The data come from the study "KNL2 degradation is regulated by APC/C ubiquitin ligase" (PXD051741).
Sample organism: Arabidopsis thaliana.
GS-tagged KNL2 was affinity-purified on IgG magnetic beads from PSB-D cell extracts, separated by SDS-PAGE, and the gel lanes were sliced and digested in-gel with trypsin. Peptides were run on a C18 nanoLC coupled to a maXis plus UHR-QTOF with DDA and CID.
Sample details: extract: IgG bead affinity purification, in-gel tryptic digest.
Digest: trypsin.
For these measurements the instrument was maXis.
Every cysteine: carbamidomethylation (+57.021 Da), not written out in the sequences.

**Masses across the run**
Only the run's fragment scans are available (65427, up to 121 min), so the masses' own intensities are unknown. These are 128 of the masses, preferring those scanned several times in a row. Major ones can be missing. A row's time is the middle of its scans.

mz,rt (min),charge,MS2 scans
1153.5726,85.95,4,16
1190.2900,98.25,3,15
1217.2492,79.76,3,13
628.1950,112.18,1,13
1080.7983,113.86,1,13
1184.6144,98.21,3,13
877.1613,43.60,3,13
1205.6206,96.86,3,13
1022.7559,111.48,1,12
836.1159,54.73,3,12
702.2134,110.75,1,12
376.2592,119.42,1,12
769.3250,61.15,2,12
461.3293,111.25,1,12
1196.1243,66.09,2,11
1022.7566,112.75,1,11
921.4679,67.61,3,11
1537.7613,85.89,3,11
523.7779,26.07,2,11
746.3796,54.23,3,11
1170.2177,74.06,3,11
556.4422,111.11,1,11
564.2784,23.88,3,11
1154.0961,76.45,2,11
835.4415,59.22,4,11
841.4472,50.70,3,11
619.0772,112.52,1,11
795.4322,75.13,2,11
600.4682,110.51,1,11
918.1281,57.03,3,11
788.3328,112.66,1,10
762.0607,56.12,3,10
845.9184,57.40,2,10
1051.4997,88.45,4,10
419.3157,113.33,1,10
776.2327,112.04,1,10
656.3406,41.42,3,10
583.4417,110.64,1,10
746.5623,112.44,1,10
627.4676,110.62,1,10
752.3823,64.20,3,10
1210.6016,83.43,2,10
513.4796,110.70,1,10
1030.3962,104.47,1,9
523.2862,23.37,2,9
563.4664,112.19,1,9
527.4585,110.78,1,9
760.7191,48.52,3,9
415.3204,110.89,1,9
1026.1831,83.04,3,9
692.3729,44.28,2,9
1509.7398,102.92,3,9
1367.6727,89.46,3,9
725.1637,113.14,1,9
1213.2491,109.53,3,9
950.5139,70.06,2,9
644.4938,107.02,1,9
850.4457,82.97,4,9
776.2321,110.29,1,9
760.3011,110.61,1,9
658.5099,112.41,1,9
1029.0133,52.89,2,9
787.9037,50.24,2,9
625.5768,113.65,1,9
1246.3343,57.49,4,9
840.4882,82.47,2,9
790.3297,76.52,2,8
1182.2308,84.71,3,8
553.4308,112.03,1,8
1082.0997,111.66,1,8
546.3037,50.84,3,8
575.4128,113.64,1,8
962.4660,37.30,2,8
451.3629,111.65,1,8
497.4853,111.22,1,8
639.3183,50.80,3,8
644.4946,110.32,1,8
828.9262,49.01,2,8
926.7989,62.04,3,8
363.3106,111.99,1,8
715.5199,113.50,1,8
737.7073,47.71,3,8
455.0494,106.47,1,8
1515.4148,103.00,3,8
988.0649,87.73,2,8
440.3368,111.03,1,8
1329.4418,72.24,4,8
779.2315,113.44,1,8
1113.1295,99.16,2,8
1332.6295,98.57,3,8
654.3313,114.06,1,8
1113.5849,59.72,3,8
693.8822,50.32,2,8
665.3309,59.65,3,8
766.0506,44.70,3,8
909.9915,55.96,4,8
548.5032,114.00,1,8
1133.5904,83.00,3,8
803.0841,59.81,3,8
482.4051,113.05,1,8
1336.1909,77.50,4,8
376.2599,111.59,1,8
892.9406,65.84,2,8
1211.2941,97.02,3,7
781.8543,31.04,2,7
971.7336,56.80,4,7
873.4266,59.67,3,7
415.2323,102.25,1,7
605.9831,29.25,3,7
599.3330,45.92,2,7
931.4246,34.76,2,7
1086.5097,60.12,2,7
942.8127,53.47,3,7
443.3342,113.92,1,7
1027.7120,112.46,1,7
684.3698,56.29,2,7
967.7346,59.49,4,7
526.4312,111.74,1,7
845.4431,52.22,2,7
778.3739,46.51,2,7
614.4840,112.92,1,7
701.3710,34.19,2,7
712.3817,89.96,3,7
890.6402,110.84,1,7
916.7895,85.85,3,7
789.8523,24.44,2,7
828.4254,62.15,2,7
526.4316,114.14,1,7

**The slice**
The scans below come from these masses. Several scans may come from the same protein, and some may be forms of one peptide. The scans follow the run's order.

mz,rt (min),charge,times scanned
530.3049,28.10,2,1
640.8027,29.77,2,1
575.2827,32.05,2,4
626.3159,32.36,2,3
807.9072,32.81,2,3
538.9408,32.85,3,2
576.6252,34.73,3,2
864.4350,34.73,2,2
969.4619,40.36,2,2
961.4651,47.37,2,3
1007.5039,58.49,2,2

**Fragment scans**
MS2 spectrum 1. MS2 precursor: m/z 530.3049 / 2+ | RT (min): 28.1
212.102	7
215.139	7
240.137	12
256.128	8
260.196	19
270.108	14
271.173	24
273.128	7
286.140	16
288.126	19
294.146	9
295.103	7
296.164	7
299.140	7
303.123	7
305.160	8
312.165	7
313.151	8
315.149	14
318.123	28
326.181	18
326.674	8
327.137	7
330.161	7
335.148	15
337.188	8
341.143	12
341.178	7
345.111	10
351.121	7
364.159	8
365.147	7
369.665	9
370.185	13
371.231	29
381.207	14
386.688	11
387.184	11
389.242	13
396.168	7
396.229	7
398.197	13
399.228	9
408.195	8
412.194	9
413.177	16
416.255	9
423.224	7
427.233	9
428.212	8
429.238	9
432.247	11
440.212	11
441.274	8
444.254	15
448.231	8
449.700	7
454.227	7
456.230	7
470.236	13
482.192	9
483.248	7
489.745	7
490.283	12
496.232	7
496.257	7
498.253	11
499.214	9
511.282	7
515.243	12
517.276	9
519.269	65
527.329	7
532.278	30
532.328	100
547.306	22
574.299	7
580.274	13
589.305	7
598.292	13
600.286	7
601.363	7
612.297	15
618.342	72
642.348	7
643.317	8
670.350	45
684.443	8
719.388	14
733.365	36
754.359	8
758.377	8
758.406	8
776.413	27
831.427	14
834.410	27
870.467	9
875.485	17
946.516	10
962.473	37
Putative IDs: {"IAVGTAGTELK": "99%"}
Peaks accounted for: 260.196 -> y2, 371.231 -> y3-18, 389.242 -> y3, 429.238 -> y9-18^2+, 490.283 -> y4, 547.306 -> y5, 618.342 -> y6, 719.388 -> y7, 758.406 -> y8-18, 776.413 -> y8, 875.485 -> y9, 946.516 -> y10
Probably mixed in: VGATDVAICR (2+), giving 335.148 -> y2, 448.231 -> y3, 519.269 -> y4, 733.365 -> y6, 834.410 -> y7, 962.473 -> y9

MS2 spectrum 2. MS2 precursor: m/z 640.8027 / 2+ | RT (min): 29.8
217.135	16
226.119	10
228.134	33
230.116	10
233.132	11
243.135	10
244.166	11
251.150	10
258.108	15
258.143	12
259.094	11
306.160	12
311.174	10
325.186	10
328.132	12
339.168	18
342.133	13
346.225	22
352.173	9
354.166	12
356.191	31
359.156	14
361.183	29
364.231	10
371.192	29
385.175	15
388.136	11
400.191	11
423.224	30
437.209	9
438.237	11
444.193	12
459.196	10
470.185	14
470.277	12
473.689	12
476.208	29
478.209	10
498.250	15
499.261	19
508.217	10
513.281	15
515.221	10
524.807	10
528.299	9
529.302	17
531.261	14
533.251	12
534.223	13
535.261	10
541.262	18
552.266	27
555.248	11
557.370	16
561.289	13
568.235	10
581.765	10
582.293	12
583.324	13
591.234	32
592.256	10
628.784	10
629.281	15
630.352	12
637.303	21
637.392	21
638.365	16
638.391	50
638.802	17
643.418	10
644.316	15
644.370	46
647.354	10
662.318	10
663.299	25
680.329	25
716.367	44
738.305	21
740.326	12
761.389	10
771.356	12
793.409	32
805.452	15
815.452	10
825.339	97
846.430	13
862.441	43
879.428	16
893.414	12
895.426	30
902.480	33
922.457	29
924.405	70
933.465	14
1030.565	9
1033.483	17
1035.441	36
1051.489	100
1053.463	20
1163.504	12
Putative IDs: {"TQEEIQEFEK": "99%"}
Peaks accounted for: 230.116 -> b2, 258.143 -> y2-18, 342.133 -> b3-17, 359.156 -> b3, 423.224 -> y3, 470.185 -> b4-18, 552.266 -> y4, 581.765 -> y9-17^2+, 662.318 -> y5-18, 663.299 -> y5-17, 680.329 -> y5, 793.409 -> y6, 922.457 -> y7, 1033.483 -> y8-18, 1051.489 -> y8
Probably mixed in: VQQVSFDDADR (2+), giving 228.134 -> b2, 356.191 -> b3, 361.183 -> y3, 476.208 -> y4, 591.234 -> y5, 738.305 -> y6, 825.339 -> y7, 924.405 -> y8

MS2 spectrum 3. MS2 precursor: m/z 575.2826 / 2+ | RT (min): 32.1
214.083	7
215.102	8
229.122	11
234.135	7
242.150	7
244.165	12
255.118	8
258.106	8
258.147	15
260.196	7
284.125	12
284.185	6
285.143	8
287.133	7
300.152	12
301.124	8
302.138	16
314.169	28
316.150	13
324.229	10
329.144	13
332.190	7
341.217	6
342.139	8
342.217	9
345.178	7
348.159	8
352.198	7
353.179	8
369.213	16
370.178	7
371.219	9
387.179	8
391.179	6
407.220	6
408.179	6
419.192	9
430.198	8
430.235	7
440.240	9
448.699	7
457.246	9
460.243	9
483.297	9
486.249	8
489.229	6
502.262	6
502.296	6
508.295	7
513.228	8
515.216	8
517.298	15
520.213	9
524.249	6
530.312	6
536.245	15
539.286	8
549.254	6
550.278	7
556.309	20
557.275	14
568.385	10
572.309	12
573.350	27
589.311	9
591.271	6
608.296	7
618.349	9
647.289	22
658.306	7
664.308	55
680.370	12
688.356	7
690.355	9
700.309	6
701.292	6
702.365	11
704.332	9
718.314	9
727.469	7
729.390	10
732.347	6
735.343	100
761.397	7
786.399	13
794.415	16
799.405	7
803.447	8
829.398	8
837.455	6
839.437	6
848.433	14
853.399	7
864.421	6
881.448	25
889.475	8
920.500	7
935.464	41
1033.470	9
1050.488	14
Putative IDs: {"VDSLAQEMTR": "99%"}
Peaks accounted for: 215.102 -> b2, 284.125 -> b3-18, 302.138 -> b3, 316.150 -> int DSL, 329.144 -> int AQE, 486.249 -> b5, 536.245 -> y4, 647.289 -> y5-17, 664.308 -> y5, 718.314 -> y6-17, 735.343 -> y6, 848.433 -> y7, 935.464 -> y8, 1033.470 -> y9-17, 1050.488 -> y9

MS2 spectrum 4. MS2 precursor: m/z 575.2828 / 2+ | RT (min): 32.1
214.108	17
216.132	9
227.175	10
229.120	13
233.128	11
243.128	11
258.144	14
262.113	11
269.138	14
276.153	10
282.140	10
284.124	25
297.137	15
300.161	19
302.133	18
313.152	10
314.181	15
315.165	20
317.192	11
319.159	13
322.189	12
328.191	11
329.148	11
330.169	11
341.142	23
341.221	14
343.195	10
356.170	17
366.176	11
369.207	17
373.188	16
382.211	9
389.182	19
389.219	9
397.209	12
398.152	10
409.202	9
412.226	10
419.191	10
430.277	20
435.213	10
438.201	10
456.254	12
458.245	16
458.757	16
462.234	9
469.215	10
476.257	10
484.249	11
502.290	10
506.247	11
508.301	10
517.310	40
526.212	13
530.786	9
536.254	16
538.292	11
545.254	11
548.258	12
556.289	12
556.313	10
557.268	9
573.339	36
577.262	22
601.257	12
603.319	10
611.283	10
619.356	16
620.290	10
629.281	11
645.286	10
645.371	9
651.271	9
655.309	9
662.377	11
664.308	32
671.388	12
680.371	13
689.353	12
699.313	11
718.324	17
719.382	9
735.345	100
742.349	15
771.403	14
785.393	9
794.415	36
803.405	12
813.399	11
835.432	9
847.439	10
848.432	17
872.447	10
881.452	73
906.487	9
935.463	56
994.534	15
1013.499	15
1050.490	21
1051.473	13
The same precursor as scan 3 and at about the same time. Shared peaks include that scan's b3, y4, y5, y6, y7, y8 and y9.
Putative IDs: {"VDSLAQEMTR": "99%"}
Peaks accounted for: 284.124 -> b3-18, 302.133 -> b3, 329.148 -> int AQE, 397.209 -> b4-18, 536.254 -> y4, 664.308 -> y5, 718.324 -> y6-17, 735.345 -> y6, 848.432 -> y7, 935.463 -> y8, 1050.490 -> y9

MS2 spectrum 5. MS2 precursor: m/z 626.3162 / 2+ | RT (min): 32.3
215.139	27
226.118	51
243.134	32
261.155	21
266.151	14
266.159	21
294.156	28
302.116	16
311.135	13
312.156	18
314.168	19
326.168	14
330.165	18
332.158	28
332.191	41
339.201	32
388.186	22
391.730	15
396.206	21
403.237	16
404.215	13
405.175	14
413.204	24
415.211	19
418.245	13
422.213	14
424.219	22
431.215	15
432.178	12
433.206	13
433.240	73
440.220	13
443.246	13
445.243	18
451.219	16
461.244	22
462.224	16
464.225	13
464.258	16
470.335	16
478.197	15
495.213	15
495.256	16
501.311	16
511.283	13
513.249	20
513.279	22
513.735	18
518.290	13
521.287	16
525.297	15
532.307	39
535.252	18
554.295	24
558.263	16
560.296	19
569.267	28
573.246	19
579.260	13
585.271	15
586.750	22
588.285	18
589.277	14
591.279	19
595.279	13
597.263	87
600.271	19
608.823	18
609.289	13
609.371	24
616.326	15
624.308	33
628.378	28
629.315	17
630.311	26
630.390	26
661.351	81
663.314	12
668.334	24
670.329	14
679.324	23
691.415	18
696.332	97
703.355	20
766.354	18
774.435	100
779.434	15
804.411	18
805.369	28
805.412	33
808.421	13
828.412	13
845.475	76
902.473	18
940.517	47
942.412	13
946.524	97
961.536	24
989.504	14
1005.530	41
Putative IDs: {"SSMTALEVTAGGK": "99%"}
Peaks accounted for: 261.155 -> y3, 312.156 -> int EVT-18, 314.168 -> int ALE, 330.165 -> int EVT, 332.191 -> y4, 433.240 -> y5, 478.197 -> b5, 532.307 -> y6, 591.279 -> b6, 661.351 -> y7, 774.435 -> y8, 845.475 -> y9, 946.524 -> y10

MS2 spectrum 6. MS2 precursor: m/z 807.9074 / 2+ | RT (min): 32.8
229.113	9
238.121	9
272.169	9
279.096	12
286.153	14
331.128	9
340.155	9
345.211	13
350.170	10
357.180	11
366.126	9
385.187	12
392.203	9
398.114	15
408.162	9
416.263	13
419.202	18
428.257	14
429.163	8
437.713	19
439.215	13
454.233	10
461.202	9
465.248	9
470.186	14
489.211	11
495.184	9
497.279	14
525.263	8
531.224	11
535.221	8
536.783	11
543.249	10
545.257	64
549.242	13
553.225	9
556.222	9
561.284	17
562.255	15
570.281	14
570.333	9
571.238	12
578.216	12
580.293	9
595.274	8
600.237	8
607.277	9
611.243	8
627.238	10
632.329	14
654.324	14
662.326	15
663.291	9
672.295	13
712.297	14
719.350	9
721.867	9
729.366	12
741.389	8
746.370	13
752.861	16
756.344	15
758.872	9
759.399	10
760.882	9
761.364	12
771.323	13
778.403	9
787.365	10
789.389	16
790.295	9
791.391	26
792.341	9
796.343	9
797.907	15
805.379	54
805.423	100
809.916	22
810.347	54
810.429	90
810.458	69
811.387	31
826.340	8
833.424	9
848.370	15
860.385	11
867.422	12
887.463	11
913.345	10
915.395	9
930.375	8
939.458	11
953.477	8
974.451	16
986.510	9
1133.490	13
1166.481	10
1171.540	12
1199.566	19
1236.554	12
Putative IDs: {"REEAIEVENELGAR": "60%"}
Peaks accounted for: 286.153 -> b2, 416.263 -> y4, 887.463 -> y8, 939.458 -> b8-17, 1199.566 -> b10

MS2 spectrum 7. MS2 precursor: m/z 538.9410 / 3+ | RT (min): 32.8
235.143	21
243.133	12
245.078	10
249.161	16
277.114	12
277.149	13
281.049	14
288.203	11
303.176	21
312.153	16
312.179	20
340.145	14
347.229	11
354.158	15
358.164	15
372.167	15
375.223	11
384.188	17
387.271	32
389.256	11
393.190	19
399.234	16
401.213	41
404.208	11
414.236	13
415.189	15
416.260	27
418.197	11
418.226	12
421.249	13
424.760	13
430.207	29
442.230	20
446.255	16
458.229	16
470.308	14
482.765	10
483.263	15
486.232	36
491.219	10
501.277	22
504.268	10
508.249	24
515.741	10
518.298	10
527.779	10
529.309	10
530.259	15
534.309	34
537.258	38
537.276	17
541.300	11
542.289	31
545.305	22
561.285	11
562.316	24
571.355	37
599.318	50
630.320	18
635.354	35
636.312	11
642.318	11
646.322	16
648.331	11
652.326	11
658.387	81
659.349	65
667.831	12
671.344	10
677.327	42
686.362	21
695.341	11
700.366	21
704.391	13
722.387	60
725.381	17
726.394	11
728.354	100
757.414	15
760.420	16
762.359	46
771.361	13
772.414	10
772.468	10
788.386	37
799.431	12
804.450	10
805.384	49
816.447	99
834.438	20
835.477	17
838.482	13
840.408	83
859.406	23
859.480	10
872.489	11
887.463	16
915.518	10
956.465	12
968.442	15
Putative IDs: {"REEAIEVENELGAR": "99%"}
Peaks accounted for: 303.176 -> y3, 399.234 -> y4-17, 415.189 -> b3, 416.260 -> y4, 486.232 -> b4, 545.305 -> y5, 599.318 -> b5, 642.318 -> y6-17, 659.349 -> y6, 728.354 -> b6, 771.361 -> y7-17, 788.386 -> y7, 887.463 -> y8, 956.465 -> b8

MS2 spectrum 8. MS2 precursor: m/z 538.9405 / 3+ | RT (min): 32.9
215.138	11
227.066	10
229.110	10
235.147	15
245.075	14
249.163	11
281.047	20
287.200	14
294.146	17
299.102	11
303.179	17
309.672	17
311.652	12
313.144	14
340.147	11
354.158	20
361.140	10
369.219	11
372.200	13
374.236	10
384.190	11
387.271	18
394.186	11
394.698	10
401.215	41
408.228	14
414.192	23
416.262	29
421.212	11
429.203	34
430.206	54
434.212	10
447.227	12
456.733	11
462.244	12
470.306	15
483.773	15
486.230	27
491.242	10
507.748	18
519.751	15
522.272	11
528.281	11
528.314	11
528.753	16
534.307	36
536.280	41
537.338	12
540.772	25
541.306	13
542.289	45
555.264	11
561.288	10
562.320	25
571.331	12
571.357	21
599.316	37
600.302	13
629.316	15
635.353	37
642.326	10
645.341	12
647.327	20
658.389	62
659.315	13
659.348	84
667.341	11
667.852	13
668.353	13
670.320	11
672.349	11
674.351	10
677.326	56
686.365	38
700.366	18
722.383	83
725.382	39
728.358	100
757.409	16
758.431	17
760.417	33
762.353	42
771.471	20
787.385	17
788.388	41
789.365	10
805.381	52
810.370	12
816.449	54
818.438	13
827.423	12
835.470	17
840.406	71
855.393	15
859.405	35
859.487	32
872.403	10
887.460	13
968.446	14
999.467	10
Same precursor as scan 7 and at about the same time. Shared peaks include that scan's b4, b5, b6, y3, y4, y6, y7 and y8.
Putative IDs: {"REEAIEVENELGAR": "99%"}
Peaks accounted for: 303.179 -> y3, 394.698 -> y7^2+, 416.262 -> y4, 486.230 -> b4, 528.281 -> y5-17, 599.316 -> b5, 642.326 -> y6-17, 659.348 -> y6, 700.366 -> a6, 728.358 -> b6, 788.388 -> y7, 827.423 -> b7, 887.460 -> y8, 999.467 -> y9-17

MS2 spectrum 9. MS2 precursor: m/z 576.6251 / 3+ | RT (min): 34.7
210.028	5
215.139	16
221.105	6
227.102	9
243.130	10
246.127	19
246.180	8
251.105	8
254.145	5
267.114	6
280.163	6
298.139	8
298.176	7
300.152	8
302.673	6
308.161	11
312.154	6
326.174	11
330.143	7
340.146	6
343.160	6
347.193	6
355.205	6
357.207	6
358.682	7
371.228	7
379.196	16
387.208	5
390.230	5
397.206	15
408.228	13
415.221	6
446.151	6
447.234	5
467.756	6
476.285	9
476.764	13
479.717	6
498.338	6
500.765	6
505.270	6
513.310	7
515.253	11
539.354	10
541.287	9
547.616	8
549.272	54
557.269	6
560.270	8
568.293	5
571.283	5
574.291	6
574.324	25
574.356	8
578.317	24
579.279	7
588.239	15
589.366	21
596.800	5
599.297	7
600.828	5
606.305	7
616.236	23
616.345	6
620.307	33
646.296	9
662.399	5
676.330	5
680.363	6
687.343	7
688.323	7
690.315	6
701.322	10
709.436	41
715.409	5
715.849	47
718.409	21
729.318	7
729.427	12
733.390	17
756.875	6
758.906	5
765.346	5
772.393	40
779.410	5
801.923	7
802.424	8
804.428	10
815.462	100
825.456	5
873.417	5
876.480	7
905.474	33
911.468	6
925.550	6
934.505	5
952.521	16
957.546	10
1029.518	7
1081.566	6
Putative IDs: {"SPLGYEEHPEITVTR": "99%"}
Peaks accounted for: 280.163 -> b3-18, 298.176 -> b3, 467.756 -> y8-18^2+, 476.285 -> y4, 476.764 -> y8^2+, 541.287 -> y9^2+, 547.616 -> y14^3+, 560.270 -> int PLGYE, 589.366 -> y5, 596.800 -> y10-18^2+, 687.343 -> y11^2+, 715.849 -> y12^2+, 718.409 -> y6, 772.393 -> y13^2+, 815.462 -> y7, 934.505 -> y8-18, 952.521 -> y8, 1081.566 -> y9

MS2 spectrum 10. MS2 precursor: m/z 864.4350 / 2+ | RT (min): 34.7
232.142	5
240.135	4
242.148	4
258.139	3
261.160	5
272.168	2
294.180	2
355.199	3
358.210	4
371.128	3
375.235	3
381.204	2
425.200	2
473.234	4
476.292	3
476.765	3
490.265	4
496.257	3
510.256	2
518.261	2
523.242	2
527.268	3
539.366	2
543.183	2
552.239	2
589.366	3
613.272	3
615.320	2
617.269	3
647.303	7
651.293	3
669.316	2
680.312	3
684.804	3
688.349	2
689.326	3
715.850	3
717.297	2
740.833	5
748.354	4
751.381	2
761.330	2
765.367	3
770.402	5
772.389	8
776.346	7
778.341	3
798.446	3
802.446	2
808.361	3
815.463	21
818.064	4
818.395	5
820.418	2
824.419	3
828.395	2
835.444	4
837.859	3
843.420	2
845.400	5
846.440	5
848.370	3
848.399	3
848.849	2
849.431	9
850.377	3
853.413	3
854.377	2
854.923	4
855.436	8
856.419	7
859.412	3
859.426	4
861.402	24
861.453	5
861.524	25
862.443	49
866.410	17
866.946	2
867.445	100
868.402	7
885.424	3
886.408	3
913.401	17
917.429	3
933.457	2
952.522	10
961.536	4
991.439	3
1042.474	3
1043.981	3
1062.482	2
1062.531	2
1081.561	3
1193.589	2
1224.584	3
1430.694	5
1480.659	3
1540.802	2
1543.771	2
The same neutral mass as scan 9, at another charge and at about the same time. The peaks in common include scan 9's y5, y7, y8, y8^2+, y9, y12^2+ and y13^2+.
Putative IDs: {"SPLGYEEHPEITVTR": "99%"}
Peaks accounted for: 355.199 -> b4, 358.210 -> y3-17, 375.235 -> y3, 476.765 -> y8^2+, 490.265 -> a5, 518.261 -> b5, 589.366 -> y5, 647.303 -> b6, 715.850 -> y12^2+, 748.354 -> a7, 772.389 -> y13^2+, 776.346 -> b7, 815.463 -> y7, 855.436 -> precursor-18^2+, 913.401 -> b8, 952.522 -> y8, 1081.561 -> y9, 1193.589 -> y10-17, 1430.694 -> y12, 1543.771 -> y13

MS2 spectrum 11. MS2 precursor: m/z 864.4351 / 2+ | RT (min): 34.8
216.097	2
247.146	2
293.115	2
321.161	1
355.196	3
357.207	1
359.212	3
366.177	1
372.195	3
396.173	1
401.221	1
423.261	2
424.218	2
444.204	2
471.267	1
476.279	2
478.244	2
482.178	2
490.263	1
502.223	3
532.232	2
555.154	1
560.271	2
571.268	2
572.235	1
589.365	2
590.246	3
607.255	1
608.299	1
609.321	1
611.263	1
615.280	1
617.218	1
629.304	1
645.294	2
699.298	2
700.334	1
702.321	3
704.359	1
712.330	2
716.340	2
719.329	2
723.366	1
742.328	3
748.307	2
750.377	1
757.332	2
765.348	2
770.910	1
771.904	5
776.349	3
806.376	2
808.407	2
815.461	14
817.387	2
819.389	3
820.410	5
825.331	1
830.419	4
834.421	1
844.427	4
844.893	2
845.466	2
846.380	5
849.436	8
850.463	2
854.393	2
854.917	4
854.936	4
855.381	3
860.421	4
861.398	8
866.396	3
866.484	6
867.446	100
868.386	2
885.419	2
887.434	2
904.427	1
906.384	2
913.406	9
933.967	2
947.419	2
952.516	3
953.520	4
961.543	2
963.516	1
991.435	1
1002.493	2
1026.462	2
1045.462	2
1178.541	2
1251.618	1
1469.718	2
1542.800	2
Same precursor as scan 10 and at about the same time. Recurring here: scan 10's b4, b7, b8, y5, y7 and y8.
Putative IDs: {"SPLGYEEHPEITVTR": "90%"}
Peaks accounted for: 355.196 -> b4, 476.279 -> y4, 589.365 -> y5, 629.304 -> b6-18, 776.349 -> b7, 815.461 -> y7, 913.406 -> b8, 952.516 -> y8

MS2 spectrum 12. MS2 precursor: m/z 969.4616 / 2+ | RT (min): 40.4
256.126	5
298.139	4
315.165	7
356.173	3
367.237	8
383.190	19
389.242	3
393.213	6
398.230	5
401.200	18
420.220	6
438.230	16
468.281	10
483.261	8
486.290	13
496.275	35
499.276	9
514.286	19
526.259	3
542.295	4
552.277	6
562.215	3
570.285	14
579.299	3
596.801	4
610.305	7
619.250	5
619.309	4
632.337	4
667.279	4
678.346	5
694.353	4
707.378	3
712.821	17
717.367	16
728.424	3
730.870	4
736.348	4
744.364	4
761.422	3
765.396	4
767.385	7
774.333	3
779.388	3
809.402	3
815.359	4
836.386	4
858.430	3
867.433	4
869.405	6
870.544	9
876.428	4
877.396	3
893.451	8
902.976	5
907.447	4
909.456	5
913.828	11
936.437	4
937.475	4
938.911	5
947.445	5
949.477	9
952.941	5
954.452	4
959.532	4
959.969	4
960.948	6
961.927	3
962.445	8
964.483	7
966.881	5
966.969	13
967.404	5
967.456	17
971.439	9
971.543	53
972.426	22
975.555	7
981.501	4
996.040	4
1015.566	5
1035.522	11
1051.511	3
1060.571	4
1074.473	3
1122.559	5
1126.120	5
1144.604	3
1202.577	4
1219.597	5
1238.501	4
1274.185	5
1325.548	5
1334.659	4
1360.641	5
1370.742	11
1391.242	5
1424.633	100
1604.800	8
Putative IDs: {"ALESIPYNEGQM(+15.99)EALEK": "90%"}
Peaks accounted for: 383.190 -> b4-18, 389.242 -> y3, 401.200 -> b4, 486.290 -> a5, 496.275 -> b5-18, 514.286 -> b5, 712.821 -> y12^2+, 736.348 -> y6, 877.396 -> y15^2+, 960.948 -> precursor-17^2+, 1202.577 -> b11, 1360.641 -> y12-64, 1424.633 -> y12

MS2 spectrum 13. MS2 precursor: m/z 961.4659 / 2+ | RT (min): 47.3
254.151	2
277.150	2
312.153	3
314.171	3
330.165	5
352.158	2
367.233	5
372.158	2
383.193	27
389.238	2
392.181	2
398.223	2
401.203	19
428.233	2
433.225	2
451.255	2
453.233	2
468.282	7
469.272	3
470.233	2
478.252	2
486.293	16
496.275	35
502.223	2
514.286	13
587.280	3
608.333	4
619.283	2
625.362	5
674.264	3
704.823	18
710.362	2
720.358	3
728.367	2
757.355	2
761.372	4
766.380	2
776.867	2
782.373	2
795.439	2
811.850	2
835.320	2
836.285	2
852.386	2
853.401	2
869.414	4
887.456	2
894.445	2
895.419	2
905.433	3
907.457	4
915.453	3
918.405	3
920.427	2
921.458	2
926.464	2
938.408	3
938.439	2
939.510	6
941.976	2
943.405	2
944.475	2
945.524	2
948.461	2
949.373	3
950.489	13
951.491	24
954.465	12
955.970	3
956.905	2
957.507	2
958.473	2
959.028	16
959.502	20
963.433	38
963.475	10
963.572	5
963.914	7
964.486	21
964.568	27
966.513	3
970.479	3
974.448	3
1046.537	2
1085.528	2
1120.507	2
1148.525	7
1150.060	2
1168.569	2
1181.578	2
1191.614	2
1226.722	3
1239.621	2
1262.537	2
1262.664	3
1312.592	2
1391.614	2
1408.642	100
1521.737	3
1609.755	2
Against scan 12, this peptide measures about 15.99 Da lighter. The peaks in common include scan 12's b4, b5 and y3. Shifted by that mass, divided by the ion's charge: that scan's y6 to 720.358, y12 to 1408.642, y12^2+ to 704.823.
Putative IDs: {"ALESIPYNEGQMEALEK": "99%"}
Peaks accounted for: 312.153 -> int LES-18, 314.171 -> b3, 330.165 -> int LES, 383.193 -> b4-18, 389.238 -> y3, 401.203 -> b4, 486.293 -> a5, 496.275 -> b5-18, 514.286 -> b5, 704.823 -> y12^2+, 720.358 -> y6, 761.372 -> y13^2+, 905.433 -> y8, 1148.525 -> y10, 1391.614 -> y12-17, 1408.642 -> y12, 1521.737 -> y13

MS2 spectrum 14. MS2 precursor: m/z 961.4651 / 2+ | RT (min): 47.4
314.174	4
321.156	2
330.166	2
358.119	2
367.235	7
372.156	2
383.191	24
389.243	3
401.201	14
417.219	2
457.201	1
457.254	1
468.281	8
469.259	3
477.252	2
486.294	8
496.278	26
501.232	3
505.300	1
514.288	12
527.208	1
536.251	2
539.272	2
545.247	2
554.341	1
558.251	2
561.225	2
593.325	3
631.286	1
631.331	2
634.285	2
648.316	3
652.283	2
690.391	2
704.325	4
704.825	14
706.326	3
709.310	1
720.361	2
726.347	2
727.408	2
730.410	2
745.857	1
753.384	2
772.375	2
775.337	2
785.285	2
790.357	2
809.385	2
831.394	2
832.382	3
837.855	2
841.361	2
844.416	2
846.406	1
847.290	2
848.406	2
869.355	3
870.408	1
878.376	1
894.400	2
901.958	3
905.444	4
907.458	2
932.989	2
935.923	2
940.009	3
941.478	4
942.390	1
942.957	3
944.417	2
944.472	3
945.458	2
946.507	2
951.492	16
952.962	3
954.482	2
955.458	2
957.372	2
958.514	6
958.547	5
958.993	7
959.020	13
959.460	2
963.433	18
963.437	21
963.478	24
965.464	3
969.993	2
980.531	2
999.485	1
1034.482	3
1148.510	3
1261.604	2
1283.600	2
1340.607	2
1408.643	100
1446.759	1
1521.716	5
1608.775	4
Same precursor as scan 13 and at about the same time. Shared peaks include scan 13's b5, y3, y6, y8, y10, y12, y12^2+ and y13.
Putative IDs: {"ALESIPYNEGQMEALEK": "99%"}
Peaks accounted for: 314.174 -> b3, 330.166 -> int LES, 383.191 -> b4-18, 389.243 -> y3, 401.201 -> b4, 486.294 -> a5, 496.278 -> b5-18, 514.288 -> b5, 593.325 -> b6-18, 704.825 -> y12^2+, 720.361 -> y6, 831.394 -> y7-17, 848.406 -> y7, 905.444 -> y8, 952.962 -> precursor-17^2+, 999.485 -> b9-18, 1034.482 -> y9, 1148.510 -> y10, 1408.643 -> y12, 1521.716 -> y13, 1608.775 -> y14

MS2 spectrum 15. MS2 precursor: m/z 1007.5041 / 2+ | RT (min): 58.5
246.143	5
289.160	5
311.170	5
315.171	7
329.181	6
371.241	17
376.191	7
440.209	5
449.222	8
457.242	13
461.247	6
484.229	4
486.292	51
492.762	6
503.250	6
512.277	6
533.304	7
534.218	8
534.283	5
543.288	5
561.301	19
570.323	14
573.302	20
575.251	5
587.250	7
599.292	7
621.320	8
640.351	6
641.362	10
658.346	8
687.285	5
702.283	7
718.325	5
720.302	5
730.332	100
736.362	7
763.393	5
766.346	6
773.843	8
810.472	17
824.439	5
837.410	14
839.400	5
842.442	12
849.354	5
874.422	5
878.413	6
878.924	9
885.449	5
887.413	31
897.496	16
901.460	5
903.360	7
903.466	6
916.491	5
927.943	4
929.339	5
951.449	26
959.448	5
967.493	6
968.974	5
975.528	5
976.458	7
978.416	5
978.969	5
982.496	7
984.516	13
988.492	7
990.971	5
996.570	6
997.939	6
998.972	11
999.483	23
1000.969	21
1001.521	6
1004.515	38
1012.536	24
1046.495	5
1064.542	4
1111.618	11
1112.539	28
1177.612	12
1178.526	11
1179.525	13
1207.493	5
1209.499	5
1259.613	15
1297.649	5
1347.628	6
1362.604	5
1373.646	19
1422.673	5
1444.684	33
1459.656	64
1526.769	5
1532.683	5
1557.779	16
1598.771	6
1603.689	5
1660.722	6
Putative IDs: {"GLSAQLANFQFTYSDPVR": "99%"}
Peaks accounted for: 311.170 -> b4-18, 329.181 -> b4, 371.241 -> y3, 440.209 -> b5-17, 457.242 -> b5, 570.323 -> b6, 573.302 -> y5, 641.362 -> b7, 736.362 -> y6, 837.410 -> y7, 878.924 -> y15^2+, 885.449 -> b9-17, 1012.536 -> b10-18, 1112.539 -> y9, 1177.612 -> b11, 1259.613 -> y10, 1373.646 -> y11, 1444.684 -> y12, 1557.779 -> y13

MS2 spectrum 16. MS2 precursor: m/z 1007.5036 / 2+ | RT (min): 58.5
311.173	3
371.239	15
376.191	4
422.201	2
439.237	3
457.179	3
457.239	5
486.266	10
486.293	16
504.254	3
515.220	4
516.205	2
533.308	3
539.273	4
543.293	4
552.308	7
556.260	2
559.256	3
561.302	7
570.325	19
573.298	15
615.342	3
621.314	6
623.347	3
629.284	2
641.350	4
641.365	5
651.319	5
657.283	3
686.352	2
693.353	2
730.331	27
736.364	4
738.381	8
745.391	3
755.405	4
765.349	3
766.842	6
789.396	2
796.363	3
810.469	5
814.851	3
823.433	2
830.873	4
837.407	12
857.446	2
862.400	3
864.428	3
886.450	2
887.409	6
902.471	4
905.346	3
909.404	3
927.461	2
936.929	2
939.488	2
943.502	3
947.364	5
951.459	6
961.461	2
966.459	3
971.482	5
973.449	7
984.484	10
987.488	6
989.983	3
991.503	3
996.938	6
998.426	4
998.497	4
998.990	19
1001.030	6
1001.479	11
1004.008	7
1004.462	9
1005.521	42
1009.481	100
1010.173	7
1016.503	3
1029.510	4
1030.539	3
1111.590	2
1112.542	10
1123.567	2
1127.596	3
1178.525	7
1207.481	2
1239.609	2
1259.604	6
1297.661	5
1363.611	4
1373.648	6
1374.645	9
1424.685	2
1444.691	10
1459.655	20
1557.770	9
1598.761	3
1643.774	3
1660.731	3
Same precursor as scan 15 and at about the same time. Shared peaks include scan 15's y5, y6, y7, y9, y10, y11, y12 and y13.
Putative IDs: {"GLSAQLANFQFTYSDPVR": "99%"}
Peaks accounted for: 311.173 -> b4-18, 371.239 -> y3, 439.237 -> b5-18, 457.239 -> b5, 486.266 -> y4, 552.308 -> b6-18, 570.325 -> b6, 573.298 -> y5, 623.347 -> b7-18, 641.365 -> b7, 736.364 -> y6, 738.381 -> b8-17, 755.405 -> b8, 837.407 -> y7, 902.471 -> b9, 966.459 -> y8-18, 984.484 -> y8, 998.497 -> precursor-18^2+, 998.990 -> precursor-17^2+, 1030.539 -> b10, 1112.542 -> y9, 1259.604 -> y10, 1373.648 -> y11, 1374.645 -> y11 13C, 1424.685 -> b13-17, 1444.691 -> y12, 1557.770 -> y13, 1643.774 -> b15

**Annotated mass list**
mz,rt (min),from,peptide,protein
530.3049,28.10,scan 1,IAVGTAGTELK,SMC2-1
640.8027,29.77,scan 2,TQEEIQEFEK,SMC2-1
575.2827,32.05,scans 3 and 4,VDSLAQEMTR,SMC2-1
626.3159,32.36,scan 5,SSMTALEVTAGGK,SMC2-1 (or a close relative)
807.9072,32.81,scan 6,REEAIEVENELGAR (uncertain),"a variant or close relative of SMC2-1, if the peptide is right"
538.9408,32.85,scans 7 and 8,REEAIEVENELGAR,a variant or close relative of SMC2-1
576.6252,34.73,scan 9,SPLGYEEHPEITVTR,SMC2-1
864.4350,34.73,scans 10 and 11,SPLGYEEHPEITVTR,SMC2-1
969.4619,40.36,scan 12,ALESIPYNEGQM(+15.99)EALEK,SMC2-1
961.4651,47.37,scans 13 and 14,ALESIPYNEGQMEALEK,SMC2-1
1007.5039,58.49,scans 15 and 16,GLSAQLANFQFTYSDPVR,SMC2-1

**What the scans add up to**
- Scans 1, 2, 3, 4, 5, 7, 8, 9, 10, 11, 12, 13, 14, 15 and 16: 8 peptides of Structural maintenance of chromosomes protein 2-1 (SMC2-1, Q9C5Y4) or of its close relatives. Scan 6 may belong here too.